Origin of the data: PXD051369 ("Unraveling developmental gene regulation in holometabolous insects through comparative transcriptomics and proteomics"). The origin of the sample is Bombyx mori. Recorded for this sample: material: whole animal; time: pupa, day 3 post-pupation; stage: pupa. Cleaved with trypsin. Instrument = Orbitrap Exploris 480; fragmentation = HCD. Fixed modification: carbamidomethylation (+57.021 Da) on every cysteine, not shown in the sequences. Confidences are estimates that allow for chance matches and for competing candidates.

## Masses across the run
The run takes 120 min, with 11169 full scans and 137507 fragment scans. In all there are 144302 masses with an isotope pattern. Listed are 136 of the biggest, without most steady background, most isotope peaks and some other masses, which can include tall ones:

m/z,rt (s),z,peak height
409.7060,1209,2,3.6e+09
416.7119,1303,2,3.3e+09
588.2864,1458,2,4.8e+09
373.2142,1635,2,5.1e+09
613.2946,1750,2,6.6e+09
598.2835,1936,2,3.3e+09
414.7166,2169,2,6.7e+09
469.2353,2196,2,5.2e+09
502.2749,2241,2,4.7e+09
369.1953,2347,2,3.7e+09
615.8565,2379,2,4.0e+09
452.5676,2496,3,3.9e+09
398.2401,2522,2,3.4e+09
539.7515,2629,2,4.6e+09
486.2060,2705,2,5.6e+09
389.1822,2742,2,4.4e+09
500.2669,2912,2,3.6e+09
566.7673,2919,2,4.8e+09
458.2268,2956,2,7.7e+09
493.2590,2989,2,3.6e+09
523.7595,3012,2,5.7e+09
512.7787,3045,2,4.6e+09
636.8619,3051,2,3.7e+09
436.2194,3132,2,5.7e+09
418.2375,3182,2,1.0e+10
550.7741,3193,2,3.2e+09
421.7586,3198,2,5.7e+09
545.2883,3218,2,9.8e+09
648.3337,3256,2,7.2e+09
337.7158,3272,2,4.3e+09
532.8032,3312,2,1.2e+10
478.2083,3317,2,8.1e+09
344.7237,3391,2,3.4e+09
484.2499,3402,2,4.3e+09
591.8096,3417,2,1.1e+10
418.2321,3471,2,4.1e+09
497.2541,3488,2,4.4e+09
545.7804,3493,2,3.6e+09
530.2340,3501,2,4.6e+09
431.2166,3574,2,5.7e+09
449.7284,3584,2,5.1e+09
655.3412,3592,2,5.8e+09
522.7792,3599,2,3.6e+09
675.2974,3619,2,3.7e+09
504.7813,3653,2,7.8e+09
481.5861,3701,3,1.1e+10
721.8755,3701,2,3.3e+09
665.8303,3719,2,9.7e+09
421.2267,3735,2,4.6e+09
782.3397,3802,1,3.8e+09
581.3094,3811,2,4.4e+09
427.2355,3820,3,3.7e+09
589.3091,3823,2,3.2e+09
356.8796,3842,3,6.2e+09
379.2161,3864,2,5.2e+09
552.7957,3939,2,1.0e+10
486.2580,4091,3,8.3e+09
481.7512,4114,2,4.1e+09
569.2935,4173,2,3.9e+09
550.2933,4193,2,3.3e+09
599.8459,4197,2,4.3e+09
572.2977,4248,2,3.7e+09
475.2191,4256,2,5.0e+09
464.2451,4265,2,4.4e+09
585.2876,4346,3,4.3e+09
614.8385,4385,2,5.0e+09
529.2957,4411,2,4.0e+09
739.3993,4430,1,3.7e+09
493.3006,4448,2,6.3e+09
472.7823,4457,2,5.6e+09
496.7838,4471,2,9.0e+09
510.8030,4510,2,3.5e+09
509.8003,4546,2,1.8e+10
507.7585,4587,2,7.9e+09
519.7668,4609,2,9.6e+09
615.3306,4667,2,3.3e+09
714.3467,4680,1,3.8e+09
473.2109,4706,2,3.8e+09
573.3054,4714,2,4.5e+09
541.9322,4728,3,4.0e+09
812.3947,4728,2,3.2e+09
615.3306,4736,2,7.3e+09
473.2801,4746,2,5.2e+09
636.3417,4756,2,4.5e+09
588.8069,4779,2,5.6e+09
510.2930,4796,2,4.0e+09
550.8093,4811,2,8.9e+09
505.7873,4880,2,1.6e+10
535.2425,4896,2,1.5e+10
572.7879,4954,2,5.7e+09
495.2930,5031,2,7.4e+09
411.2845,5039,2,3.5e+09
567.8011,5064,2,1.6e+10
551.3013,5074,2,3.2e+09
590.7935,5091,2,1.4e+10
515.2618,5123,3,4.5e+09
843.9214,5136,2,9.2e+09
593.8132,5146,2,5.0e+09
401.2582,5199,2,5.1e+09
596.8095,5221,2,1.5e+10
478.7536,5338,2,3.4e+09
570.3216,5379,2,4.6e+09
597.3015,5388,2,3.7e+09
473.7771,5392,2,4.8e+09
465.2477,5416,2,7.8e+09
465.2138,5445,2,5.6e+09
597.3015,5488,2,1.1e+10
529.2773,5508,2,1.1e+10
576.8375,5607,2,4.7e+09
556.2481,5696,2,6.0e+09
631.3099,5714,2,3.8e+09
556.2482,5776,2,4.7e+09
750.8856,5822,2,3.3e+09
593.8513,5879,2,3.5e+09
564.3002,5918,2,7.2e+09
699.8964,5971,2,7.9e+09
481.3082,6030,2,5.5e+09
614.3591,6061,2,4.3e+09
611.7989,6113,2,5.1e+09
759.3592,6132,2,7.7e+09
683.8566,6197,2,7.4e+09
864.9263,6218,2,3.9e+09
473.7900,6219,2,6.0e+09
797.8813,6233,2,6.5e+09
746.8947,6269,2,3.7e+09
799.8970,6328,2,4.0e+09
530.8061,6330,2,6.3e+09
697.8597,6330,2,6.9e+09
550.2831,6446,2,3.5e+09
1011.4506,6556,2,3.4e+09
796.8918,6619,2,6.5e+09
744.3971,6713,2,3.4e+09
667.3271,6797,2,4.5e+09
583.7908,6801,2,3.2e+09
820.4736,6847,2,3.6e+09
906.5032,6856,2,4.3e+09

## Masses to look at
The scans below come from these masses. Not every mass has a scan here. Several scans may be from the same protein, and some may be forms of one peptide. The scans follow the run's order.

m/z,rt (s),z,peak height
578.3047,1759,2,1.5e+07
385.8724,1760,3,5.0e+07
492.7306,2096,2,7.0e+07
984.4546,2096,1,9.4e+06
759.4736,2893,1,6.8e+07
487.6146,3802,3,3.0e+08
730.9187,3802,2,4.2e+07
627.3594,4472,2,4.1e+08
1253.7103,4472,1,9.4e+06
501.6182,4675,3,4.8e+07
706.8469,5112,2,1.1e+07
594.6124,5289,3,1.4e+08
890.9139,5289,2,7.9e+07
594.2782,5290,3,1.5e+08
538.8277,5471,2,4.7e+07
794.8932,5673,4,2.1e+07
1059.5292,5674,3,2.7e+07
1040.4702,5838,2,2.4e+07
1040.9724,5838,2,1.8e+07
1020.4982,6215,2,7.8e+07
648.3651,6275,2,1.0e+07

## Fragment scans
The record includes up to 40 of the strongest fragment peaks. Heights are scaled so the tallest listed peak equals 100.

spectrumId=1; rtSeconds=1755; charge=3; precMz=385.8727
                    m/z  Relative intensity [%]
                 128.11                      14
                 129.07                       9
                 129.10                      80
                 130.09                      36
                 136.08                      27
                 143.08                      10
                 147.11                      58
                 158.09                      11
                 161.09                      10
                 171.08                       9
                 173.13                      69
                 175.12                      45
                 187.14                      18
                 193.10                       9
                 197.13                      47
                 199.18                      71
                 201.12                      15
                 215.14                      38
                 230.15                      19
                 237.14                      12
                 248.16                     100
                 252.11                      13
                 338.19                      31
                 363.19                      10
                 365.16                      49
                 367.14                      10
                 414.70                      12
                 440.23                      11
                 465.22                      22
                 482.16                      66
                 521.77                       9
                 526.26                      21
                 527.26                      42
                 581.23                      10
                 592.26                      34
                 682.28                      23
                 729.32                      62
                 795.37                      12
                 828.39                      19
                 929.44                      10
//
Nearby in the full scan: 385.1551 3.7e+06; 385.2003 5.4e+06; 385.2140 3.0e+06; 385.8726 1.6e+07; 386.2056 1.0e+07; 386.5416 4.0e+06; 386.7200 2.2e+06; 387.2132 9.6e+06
Best match: IITVHNDDTK
P(correct): 99%
Runners-up: none
Ions assigned: y1-H2O at 129.10 | y1-NH3 at 130.09 | y1 at 147.11 | int. TV-CO at 173.13 | int. IT-CO at 187.14 | int. IT-H2O at 197.13 | a2 at 199.18 | int. TV at 201.12 | int. IT at 215.14 | y2-H2O at 230.15 | int. VH at 237.14 | y2 at 248.16 | int. HN at 252.11 | int. TVH at 338.19 | y3 at 363.19 | y6++ at 365.16 | int. HND at 367.14 | y7++ at 414.70 | y8++ at 465.22 | int. HNDD at 482.16 | y9++ at 521.77 | y5 at 592.26 | y6 at 729.32 | y7 at 828.39 | y8 at 929.44

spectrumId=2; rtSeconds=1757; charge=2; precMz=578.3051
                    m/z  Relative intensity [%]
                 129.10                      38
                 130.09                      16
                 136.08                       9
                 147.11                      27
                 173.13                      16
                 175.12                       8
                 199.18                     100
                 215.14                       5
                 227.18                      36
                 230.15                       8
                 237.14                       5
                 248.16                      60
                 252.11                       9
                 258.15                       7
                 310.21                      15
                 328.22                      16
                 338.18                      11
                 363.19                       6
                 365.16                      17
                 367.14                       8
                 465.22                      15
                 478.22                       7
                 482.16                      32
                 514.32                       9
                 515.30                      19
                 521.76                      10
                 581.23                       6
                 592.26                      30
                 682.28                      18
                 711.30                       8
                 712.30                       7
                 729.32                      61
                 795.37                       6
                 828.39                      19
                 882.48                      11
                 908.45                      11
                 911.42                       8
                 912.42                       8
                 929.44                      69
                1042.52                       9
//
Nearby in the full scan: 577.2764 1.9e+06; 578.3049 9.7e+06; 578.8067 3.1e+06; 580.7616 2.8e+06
Same neutral mass as scan 1, in a different charge state and at about the same time. The peaks in common include that scan's y3, y5, y6, y6++, y7, y8, y8++ and y9++.
Best match: IITVHNDDTK
P(correct): 99%
Runners-up: none
Ions assigned: y1-H2O at 129.10 | y1-NH3 at 130.09 | y1 at 147.11 | a2 at 199.18 | int. IT at 215.14 | b2 at 227.18 | y2-H2O at 230.15 | int. VH at 237.14 | y2 at 248.16 | int. HN at 252.11 | b3-H2O at 310.21 | b3 at 328.22 | int. TVH at 338.18 | y3 at 363.19 | y6++ at 365.16 | int. HND at 367.14 | y8++ at 465.22 | y4 at 478.22 | int. HNDD at 482.16 | y9++ at 521.76 | y5 at 592.26 | y6-H2O at 711.30 | y6-NH3 at 712.30 | y6 at 729.32 | y7 at 828.39 | b8 at 908.45 | y8-H2O at 911.42 | y8-H2O isotope at 912.42 | y8 at 929.44 | y9 at 1042.52

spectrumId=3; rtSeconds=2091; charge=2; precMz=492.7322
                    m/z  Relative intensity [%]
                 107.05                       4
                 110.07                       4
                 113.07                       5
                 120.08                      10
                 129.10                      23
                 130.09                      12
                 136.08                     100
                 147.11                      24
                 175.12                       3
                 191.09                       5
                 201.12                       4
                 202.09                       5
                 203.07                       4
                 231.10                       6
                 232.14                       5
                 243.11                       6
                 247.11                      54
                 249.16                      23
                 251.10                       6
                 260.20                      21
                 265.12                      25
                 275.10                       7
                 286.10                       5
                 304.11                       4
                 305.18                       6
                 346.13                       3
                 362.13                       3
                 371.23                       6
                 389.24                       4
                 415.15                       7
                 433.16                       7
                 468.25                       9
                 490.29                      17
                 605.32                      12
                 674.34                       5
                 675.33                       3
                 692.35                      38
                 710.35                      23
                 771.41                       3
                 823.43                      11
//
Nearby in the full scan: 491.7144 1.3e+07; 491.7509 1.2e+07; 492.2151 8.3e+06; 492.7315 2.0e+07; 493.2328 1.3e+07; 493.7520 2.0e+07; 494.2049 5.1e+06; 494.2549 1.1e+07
Best match: EYSDTELK
P(correct): 99%
Runners-up: none
Ions assigned: y1-H2O at 129.10 | y1-NH3 at 130.09 | imm. Y at 136.08 | y1 at 147.11 | int. SD at 203.07 | int. TE at 231.10 | int. YS at 251.10 | y2 at 260.20 | a2 at 265.12 | b2-H2O at 275.10 | int. SDT-H2O at 286.10 | int. SDT at 304.11 | int. DTE at 346.13 | b3-H2O at 362.13 | y3-H2O at 371.23 | y3 at 389.24 | int. SDTE at 433.16 | y4 at 490.29 | y5 at 605.32 | y6-H2O at 674.34 | y6 at 692.35

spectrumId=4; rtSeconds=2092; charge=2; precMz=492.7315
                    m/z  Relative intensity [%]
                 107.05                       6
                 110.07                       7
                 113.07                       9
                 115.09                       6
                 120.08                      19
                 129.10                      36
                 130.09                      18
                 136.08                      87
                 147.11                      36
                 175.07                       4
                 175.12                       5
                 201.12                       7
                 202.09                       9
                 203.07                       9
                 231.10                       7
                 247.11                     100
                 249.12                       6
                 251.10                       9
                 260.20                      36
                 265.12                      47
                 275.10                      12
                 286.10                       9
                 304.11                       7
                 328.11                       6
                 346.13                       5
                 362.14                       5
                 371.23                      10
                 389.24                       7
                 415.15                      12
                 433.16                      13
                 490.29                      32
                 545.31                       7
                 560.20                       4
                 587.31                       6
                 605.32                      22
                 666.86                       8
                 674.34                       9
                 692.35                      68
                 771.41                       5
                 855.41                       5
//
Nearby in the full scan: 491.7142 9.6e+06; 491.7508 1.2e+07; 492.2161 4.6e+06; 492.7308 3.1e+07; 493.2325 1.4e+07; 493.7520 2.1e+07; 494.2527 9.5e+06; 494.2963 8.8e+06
Same precursor as scan 3 and at about the same time. Recurring here: scan 3's y1, y2, y3, y4, y5 and y6.
Best match: EYSDTELK
P(correct): 99%
Runners-up: none
Ions assigned: y1-H2O at 129.10 | y1-NH3 at 130.09 | imm. Y at 136.08 | y1 at 147.11 | int. SD-CO at 175.07 | int. SD at 203.07 | int. TE at 231.10 | int. YS at 251.10 | y2 at 260.20 | a2 at 265.12 | b2-H2O at 275.10 | int. SDT-H2O at 286.10 | int. SDT at 304.11 | int. DTE-H2O at 328.11 | int. DTE at 346.13 | b3-H2O at 362.14 | y3-H2O at 371.23 | y3 at 389.24 | int. SDTE at 433.16 | y4 at 490.29 | y5-H2O at 587.31 | y5 at 605.32 | y6-H2O at 674.34 | y6 at 692.35 | y7 at 855.41

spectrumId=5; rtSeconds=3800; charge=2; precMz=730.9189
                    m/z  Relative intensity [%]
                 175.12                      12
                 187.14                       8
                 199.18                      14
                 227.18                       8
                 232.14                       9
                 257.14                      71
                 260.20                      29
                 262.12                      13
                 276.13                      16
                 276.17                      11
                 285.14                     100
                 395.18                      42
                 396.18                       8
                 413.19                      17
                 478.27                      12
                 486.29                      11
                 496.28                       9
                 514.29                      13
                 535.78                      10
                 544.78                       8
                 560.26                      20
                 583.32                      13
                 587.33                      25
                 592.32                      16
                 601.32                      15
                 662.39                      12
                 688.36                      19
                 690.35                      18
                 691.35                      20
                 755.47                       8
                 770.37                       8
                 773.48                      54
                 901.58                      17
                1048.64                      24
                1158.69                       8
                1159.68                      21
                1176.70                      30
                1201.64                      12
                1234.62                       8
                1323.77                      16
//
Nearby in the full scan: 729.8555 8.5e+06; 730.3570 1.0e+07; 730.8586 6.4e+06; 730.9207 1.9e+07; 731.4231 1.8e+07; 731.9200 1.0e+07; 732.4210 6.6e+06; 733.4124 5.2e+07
Best match: HFQFKPTTTLIK
P(correct): 99%
Runners-up: none
Ions assigned: int. LI-CO at 199.18 | int. LI at 227.18 | a2 at 257.14 | y2 at 260.20 | int. FQ at 276.13 | int. FK at 276.17 | b2 at 285.14 | b3-H2O at 395.18 | b3 at 413.19 | int. PTTTL at 514.29 | b9-H2O++ at 535.78 | b9++ at 544.78 | b4 at 560.26 | b10-H2O++ at 592.32 | b10++ at 601.32 | y11++ at 662.39 | b5 at 688.36 | y7-H2O at 755.47 | y7 at 773.48 | y8 at 901.58 | y9 at 1048.64 | y10-H2O at 1158.69 | y10-NH3 at 1159.68 | y10 at 1176.70 | b10 at 1201.64 | y11 at 1323.77

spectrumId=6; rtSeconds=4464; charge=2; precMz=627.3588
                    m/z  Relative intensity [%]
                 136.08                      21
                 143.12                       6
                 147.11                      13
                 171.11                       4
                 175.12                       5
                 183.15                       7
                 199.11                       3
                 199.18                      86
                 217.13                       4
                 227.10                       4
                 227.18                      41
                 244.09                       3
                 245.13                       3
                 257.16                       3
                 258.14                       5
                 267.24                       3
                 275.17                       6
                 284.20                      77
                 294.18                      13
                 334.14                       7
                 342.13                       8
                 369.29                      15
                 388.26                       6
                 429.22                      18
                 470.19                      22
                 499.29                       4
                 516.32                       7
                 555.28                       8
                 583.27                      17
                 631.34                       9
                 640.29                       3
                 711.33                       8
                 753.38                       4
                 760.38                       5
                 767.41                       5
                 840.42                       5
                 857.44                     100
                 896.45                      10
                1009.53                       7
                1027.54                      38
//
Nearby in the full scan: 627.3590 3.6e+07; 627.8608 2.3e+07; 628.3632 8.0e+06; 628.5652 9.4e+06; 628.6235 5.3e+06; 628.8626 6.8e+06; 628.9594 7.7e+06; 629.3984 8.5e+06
Best match: LIGLPEDQIQK
P(correct): 99%
Runners-up: none
Ions assigned: int. IG-CO at 143.12 | y1 at 147.11 | int. IG at 171.11 | int. PE-CO at 199.11 | a2 at 199.18 | int. PE at 227.10 | b2 at 227.18 | int. DQ at 244.09 | y2-H2O at 257.16 | y2-NH3 at 258.14 | y2 at 275.17 | b3 at 284.20 | int. PED at 342.13 | y3 at 388.26 | y7++ at 429.22 | int. PEDQ at 470.19 | y4-NH3 at 499.29 | y4 at 516.32 | int. PEDQI at 583.27 | y5 at 631.34 | int. PEDQIQ at 711.33 | y6 at 760.38 | y7-NH3 at 840.42 | y7 at 857.44 | y9-H2O at 1009.53 | y9 at 1027.54

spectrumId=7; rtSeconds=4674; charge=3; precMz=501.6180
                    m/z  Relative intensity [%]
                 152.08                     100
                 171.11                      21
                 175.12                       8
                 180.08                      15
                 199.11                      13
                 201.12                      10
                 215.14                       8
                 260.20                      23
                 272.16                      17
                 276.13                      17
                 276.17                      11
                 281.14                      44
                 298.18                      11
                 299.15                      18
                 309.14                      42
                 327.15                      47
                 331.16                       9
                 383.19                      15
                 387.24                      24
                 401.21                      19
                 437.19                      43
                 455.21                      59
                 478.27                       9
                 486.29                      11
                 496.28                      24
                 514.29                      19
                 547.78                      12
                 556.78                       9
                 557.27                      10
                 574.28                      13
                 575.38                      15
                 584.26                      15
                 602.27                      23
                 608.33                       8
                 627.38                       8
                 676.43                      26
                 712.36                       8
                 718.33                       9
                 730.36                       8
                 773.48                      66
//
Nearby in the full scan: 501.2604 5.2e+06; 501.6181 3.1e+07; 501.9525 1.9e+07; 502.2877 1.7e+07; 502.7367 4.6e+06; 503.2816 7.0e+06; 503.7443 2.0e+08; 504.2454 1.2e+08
Compared with scan 5, this peptide measures about 42.01 Da heavier. Shared peaks include that scan's y2 and y7. Shifted by that mass: scan 5's b2 to 327.15, b3 to 455.21, b4 to 602.27.
Best match: (ac)-HFQFKPTTTLIK
P(correct): 90%
Runners-up: none
Ions assigned: a1 at 152.08 | int. PT-CO at 171.11 | b1 at 180.08 | int. PT at 199.11 | int. TL at 215.14 | y2 at 260.20 | int. FQ at 276.13 | int. FK at 276.17 | a2 at 299.15 | b2-H2O at 309.14 | b2 at 327.15 | y7++ at 387.24 | int. PTTT at 401.21 | b3-H2O at 437.19 | b3 at 455.21 | int. PTTTL at 514.29 | b9-H2O++ at 556.78 | b9-NH3++ at 557.27 | a4 at 574.28 | y5 at 575.38 | b4-H2O at 584.26 | b4 at 602.27 | y6 at 676.43 | b5-H2O at 712.36 | y7 at 773.48

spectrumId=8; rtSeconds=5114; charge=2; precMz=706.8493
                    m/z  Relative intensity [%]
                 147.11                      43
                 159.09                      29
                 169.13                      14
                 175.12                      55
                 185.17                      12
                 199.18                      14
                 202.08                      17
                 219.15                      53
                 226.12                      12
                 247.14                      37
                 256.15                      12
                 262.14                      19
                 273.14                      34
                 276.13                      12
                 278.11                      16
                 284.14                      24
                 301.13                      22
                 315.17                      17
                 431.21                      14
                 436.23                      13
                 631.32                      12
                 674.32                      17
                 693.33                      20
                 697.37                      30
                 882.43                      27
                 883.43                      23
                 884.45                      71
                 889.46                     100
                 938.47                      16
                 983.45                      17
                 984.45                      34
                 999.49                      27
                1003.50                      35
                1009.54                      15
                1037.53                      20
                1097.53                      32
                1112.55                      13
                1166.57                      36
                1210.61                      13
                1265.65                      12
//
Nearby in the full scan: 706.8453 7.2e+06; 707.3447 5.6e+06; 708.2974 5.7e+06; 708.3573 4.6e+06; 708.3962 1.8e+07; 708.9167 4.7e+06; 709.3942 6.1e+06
Best match: VFYNPVQEFNR
P(correct): 90%
Runners-up: none
Ions assigned: y1 at 175.12 | a2 at 219.15 | b2 at 247.14 | y3 at 436.23 | y5 at 693.33 | y7 at 889.46 | y8 at 1003.50 | y9 at 1166.57

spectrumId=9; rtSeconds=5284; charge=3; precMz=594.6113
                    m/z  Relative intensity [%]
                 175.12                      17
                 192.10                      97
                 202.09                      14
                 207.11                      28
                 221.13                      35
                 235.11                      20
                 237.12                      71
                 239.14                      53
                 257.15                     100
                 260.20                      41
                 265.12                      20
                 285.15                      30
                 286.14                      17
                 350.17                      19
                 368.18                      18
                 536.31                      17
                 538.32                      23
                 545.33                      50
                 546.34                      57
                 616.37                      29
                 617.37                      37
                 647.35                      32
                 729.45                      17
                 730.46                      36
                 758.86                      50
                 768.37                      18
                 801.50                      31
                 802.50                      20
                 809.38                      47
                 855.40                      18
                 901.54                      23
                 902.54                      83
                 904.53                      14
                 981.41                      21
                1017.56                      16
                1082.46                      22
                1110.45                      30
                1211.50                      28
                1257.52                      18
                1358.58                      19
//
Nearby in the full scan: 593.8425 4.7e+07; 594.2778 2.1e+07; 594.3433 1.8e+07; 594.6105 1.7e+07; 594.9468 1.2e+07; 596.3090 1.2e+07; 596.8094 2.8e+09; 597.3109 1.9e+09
Best match: YTFDRGENFDEFLK picked at isotope +1
P(correct): 55%
Runners-up: YTFDREENFDGFLK picked at isotope +1 (prob. 10%)
Ions assigned, taking the likeliest candidate: a2 at 237.12 | y2 at 260.20 | b2 at 265.12 | y4 at 536.31 | y12++ at 758.86 | y13++ at 809.38

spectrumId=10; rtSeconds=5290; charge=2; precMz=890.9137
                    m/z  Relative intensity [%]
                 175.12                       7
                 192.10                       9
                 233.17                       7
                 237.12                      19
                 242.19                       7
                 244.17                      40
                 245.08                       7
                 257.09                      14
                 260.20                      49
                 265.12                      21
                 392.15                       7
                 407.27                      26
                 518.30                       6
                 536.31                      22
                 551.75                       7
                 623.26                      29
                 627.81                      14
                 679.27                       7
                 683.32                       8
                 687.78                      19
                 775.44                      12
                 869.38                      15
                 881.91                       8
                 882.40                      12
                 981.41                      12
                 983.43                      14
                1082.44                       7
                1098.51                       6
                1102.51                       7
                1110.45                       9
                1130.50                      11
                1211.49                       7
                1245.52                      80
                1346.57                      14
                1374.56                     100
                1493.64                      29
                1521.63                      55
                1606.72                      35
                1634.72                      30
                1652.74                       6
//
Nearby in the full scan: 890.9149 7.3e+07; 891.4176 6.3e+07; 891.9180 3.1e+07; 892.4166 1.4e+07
Best match: YTFDRGENFDEFLK
P(correct): 99%
Runners-up: none
Ions assigned: a2 at 237.12 | y2-H2O at 242.19 | int. DE at 245.08 | y2 at 260.20 | b2 at 265.12 | int. FDE at 392.15 | y3 at 407.27 | y4-H2O at 518.30 | y4 at 536.31 | b10++ at 623.26 | y10++ at 627.81 | b11-NH3++ at 679.27 | b5 at 683.32 | b11++ at 687.78 | b7 at 869.38 | precursor-H2O++ at 881.91 | precursor-NH3++ at 882.40 | b8 at 983.43 | y9 at 1098.51 | b9 at 1130.50 | b10 at 1245.52 | a11 at 1346.57 | b11 at 1374.56 | a12 at 1493.64 | b12 at 1521.63 | a13 at 1606.72 | b13 at 1634.72

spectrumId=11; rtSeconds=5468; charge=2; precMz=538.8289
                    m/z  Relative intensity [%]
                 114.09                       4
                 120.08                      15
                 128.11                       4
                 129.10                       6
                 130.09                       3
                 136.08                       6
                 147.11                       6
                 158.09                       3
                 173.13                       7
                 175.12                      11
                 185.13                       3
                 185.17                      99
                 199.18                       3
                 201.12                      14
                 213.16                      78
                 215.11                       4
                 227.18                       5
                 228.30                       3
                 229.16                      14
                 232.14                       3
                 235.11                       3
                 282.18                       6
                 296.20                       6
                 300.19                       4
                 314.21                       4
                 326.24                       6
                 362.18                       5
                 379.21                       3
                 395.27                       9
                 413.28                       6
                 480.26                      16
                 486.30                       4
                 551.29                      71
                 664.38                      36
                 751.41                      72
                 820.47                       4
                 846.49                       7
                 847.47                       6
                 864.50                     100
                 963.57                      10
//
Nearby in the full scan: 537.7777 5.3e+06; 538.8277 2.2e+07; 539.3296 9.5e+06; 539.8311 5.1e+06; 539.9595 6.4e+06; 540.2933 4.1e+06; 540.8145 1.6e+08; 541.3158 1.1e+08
Best match: IVLSIATFGR
P(correct): 99%
Runners-up: none
Ions assigned: imm. F at 120.08 | y1-NH3 at 158.09 | int. LS-CO at 173.13 | y1 at 175.12 | int. IA at 185.13 | a2 at 185.17 | int. LS at 201.12 | b2 at 213.16 | y2-NH3 at 215.11 | y2 at 232.14 | int. VLS-H2O at 282.18 | int. LSI-H2O at 296.20 | int. VLS at 300.19 | int. LSI at 314.21 | b3 at 326.24 | y3-NH3 at 362.18 | y3 at 379.21 | b4-H2O at 395.27 | b4 at 413.28 | y4 at 480.26 | y5 at 551.29 | y6 at 664.38 | y7 at 751.41 | y8-H2O at 846.49 | y8-NH3 at 847.47 | y8 at 864.50 | y9 at 963.57

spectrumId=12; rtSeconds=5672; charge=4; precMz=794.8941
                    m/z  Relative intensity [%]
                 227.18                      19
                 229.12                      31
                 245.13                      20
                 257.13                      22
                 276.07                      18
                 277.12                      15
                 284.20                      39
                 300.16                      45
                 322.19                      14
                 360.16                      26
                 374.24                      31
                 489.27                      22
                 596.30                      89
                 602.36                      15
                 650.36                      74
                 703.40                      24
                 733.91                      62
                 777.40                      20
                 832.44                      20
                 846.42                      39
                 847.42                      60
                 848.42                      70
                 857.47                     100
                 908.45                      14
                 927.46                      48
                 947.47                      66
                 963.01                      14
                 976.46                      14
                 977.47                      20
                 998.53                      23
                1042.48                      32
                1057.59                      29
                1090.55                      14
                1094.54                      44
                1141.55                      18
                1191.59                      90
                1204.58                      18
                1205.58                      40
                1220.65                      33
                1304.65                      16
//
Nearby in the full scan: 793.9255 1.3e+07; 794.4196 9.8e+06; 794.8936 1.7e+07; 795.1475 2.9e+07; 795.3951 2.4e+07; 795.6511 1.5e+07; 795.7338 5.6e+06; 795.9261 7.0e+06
Best match: IITVHNDDTKETVFESGVPFDETIDGGLK
P(correct): 90%
Runners-up: none
Ions assigned: b2 at 227.18 | int. PFD at 360.16 | y4 at 374.24 | y11++ at 596.30 | y6 at 602.36 | y7 at 703.40 | y8 at 832.44 | b8 at 908.45 | y9 at 947.47 | y10 at 1094.54 | y11 at 1191.59
Probable second peptide in the scan: GAQIYSIPIGGMVQR (2+, m/z 795.43): b3 at 257.13 | y8 at 857.47 | y10 at 1057.59 | y11 at 1220.65

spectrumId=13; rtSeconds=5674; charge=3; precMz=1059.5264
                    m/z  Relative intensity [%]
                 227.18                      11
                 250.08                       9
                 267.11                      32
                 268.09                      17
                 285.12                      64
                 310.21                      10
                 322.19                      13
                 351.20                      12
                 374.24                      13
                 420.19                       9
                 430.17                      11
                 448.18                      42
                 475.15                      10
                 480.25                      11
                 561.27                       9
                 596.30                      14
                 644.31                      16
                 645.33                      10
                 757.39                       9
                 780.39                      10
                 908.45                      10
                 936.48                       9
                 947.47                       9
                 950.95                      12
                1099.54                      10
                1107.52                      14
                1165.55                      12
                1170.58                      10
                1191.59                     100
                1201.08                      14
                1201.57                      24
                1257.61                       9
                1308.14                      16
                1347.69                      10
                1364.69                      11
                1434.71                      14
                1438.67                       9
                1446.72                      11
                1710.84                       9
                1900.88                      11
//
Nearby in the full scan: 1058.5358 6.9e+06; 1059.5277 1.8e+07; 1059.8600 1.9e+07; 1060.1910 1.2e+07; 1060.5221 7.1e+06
The same neutral mass as scan 12, in a different charge state and at about the same time. The peaks in common include scan 12's b2, b8, y4, y9, y11 and y11++.
Best match: IITVHNDDTKETVFESGVPFDETIDGGLK
P(correct): 90%
Runners-up: none
Ions assigned: b2 at 227.18 | b3-H2O at 310.21 | y4 at 374.24 | y11++ at 596.30 | b8 at 908.45 | y9 at 947.47 | y11 at 1191.59 | y13 at 1347.69 | y14 at 1434.71 | y16 at 1710.84

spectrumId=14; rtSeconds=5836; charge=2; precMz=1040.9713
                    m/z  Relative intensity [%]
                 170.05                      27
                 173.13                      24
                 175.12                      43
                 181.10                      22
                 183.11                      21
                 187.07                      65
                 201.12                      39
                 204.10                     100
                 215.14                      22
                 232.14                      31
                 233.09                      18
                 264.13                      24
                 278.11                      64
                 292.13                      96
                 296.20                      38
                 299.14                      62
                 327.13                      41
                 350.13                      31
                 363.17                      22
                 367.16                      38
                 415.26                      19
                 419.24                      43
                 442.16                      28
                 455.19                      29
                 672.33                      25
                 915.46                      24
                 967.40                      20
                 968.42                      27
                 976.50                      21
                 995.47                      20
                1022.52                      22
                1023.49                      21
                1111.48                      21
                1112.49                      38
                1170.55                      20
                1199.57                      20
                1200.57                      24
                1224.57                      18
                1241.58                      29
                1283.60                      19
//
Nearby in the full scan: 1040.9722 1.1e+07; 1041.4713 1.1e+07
Best match: VTITAENWDGTAYQYYNA picked at isotope +1
P(correct): 90%
Runners-up: none
Ions assigned: a2 at 173.13 | b2-H2O at 183.11 | y2-NH3 at 187.07 | b2 at 201.12 | y2 at 204.10 | b3-H2O at 296.20 | y3-NH3 at 350.13 | int. AYQ at 363.17 | y3 at 367.16 | int. YQY at 455.19 | b8 at 915.46 | b11-H2O at 1170.55 | b12-H2O at 1241.58

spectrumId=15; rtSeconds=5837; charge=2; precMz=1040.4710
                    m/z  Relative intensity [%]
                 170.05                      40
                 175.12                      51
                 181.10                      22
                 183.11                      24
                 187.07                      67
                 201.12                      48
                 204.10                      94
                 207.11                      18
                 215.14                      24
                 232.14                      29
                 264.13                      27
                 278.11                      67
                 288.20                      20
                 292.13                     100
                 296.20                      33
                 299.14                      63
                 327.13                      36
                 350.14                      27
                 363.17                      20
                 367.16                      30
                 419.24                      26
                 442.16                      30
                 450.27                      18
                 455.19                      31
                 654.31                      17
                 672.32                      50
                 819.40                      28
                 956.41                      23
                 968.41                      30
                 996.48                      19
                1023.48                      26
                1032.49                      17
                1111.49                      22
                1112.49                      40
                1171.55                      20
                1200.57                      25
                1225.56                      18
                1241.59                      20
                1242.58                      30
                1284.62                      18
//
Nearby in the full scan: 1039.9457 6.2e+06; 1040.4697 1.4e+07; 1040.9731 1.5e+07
Best match: VTITAENWDGTAYQYYNA
P(correct): 60%
Runners-up: none
Ions assigned: b2-H2O at 183.11 | y2-NH3 at 187.07 | b2 at 201.12 | y2 at 204.10 | b3-H2O at 296.20 | y3-NH3 at 350.14 | int. AYQ at 363.17 | y3 at 367.16 | int. YQY at 455.19 | b12-H2O at 1241.59 | b12-NH3 at 1242.58

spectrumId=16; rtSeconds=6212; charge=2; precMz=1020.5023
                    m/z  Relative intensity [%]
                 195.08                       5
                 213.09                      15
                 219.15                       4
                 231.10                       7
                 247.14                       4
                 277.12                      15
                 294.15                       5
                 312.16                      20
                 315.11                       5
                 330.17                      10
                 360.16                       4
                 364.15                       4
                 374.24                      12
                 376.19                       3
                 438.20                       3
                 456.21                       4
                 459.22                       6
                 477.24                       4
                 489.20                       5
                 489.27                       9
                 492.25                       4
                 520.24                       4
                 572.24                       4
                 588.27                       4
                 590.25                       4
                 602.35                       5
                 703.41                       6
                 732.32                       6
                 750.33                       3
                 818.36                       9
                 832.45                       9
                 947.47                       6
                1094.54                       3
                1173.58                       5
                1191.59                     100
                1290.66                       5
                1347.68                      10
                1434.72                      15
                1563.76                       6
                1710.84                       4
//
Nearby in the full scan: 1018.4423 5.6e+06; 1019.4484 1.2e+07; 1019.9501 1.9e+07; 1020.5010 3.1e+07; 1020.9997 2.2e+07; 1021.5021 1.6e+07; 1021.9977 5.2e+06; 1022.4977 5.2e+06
Against scan 12, this peptide measures about 1136.56 Da lighter. Shared peaks include scan 12's y4, y6, y8, y9, y10 and y11.
Best match: ETVFESGVPFDETIDGGLK
P(correct): 90%
Runners-up: none
Ions assigned: b2-H2O at 213.09 | int. VF-CO at 219.15 | b2 at 231.10 | int. VF at 247.14 | int. FE at 277.12 | b3-H2O at 312.16 | b3 at 330.17 | int. PFD at 360.16 | int. FES at 364.15 | y4 at 374.24 | int. VFE at 376.19 | b4-H2O at 459.22 | b4 at 477.24 | y5 at 489.27 | b5-H2O at 588.27 | int. PFDET at 590.25 | y6 at 602.35 | b7-H2O at 732.32 | b7 at 750.33 | y8 at 832.45 | y9 at 947.47 | y10 at 1094.54 | y11-H2O at 1173.58 | y11 at 1191.59 | y12 at 1290.66 | y13 at 1347.68 | y14 at 1434.72 | y15 at 1563.76 | y16 at 1710.84

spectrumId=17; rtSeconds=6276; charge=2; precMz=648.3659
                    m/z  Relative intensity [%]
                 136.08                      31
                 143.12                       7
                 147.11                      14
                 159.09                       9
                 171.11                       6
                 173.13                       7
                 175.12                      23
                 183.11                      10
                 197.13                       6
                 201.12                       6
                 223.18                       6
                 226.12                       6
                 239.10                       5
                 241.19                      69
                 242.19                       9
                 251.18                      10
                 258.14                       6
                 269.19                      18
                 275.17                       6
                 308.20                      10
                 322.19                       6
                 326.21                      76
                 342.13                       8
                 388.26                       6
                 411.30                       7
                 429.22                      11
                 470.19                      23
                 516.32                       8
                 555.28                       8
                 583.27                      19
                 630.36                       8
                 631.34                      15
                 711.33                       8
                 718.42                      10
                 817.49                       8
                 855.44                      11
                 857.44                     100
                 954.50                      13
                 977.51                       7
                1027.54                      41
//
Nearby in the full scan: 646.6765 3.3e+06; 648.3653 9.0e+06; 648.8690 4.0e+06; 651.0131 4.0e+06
Relative to scan 6, the neutral mass is about 42.01 Da heavier. The peaks in common include scan 6's y1, y2, y3, y4, y5, y7, y7++ and y9. Moved by the same mass: scan 6's b2 to 269.19, b3 to 326.21.
Best match: (ac)-LIGLPEDQIQK
P(correct): 80%
Runners-up: none
Ions assigned: int. IG-CO at 143.12 | y1 at 147.11 | int. IG at 171.11 | a2 at 241.19 | b2-H2O at 251.18 | y2-NH3 at 258.14 | b2 at 269.19 | y2 at 275.17 | b3-H2O at 308.20 | b3 at 326.21 | int. PED at 342.13 | y3 at 388.26 | y7++ at 429.22 | int. PEDQ at 470.19 | y4 at 516.32 | int. PEDQI at 583.27 | y5 at 631.34 | int. PEDQIQ at 711.33 | y7 at 857.44 | y9 at 1027.54

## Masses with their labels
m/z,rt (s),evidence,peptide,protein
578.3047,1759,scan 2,IITVHNDDTK,Cytosolic fatty-acid binding proteins domain-containing protein (A0A8R2APJ8)
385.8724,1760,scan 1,IITVHNDDTK,Cytosolic fatty-acid binding proteins domain-containing protein (A0A8R2APJ8)
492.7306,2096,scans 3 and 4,EYSDTELK,Cytosolic fatty-acid binding proteins domain-containing protein (A0A8R2APJ8)
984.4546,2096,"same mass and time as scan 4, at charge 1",EYSDTELK,Cytosolic fatty-acid binding proteins domain-containing protein (A0A8R2APJ8)
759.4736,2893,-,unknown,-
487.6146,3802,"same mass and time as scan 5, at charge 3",HFQFKPTTTLIK,Cytosolic fatty-acid binding proteins domain-containing protein (A0A8R2APJ8)
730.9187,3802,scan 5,HFQFKPTTTLIK,Cytosolic fatty-acid binding proteins domain-containing protein (A0A8R2APJ8)
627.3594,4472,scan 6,LIGLPEDQIQK,Cytosolic fatty-acid binding proteins domain-containing protein (A0A8R2APJ8)
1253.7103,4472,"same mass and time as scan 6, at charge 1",LIGLPEDQIQK,Cytosolic fatty-acid binding proteins domain-containing protein (A0A8R2APJ8)
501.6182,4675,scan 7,(ac)-HFQFKPTTTLIK,Cytosolic fatty-acid binding proteins domain-containing protein (A0A8R2APJ8)
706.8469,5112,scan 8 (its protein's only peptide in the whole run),VFYNPVQEFNR,tRNA (guanine(26)-N(2))-dimethyltransferase (A0A8R2GA12) (rests on one peptide)
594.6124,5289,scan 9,YTFDRGENFDEFLK picked at isotope +1 (uncertain),"Cytosolic fatty-acid binding proteins domain-containing protein (A0A8R2APJ8), if the peptide is right"
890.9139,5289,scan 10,YTFDRGENFDEFLK,Cytosolic fatty-acid binding proteins domain-containing protein (A0A8R2APJ8)
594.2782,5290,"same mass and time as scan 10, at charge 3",YTFDRGENFDEFLK,Cytosolic fatty-acid binding proteins domain-containing protein (A0A8R2APJ8)
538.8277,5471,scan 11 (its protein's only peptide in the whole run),IVLSIATFGR,IDGF (rests on one peptide)
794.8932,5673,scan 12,IITVHNDDTKETVFESGVPFDETIDGGLK,Cytosolic fatty-acid binding proteins domain-containing protein (A0A8R2APJ8)
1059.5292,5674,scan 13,IITVHNDDTKETVFESGVPFDETIDGGLK,Cytosolic fatty-acid binding proteins domain-containing protein (A0A8R2APJ8)
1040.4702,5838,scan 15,VTITAENWDGTAYQYYNA (uncertain),"Cytosolic fatty-acid binding proteins domain-containing protein (A0A8R2APJ8), if the peptide is right"
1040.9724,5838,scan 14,VTITAENWDGTAYQYYNA picked at isotope +1,Cytosolic fatty-acid binding proteins domain-containing protein (A0A8R2APJ8)
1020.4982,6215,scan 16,ETVFESGVPFDETIDGGLK,Cytosolic fatty-acid binding proteins domain-containing protein (A0A8R2APJ8)
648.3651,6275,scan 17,(ac)-LIGLPEDQIQK (uncertain),"Cytosolic fatty-acid binding proteins domain-containing protein (A0A8R2APJ8), if the peptide is right"

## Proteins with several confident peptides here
- Scans 1, 2, 3, 4, 5, 6, 7, 10, 12, 13, 14 and 16: 8 peptides of Cytosolic fatty-acid binding proteins domain-containing protein (101743891, A0A8R2APJ8). These scans cover residues 8-44, 51-79 and 107-132 of its 132 residues. Scans 9, 15 and 17 may belong here too.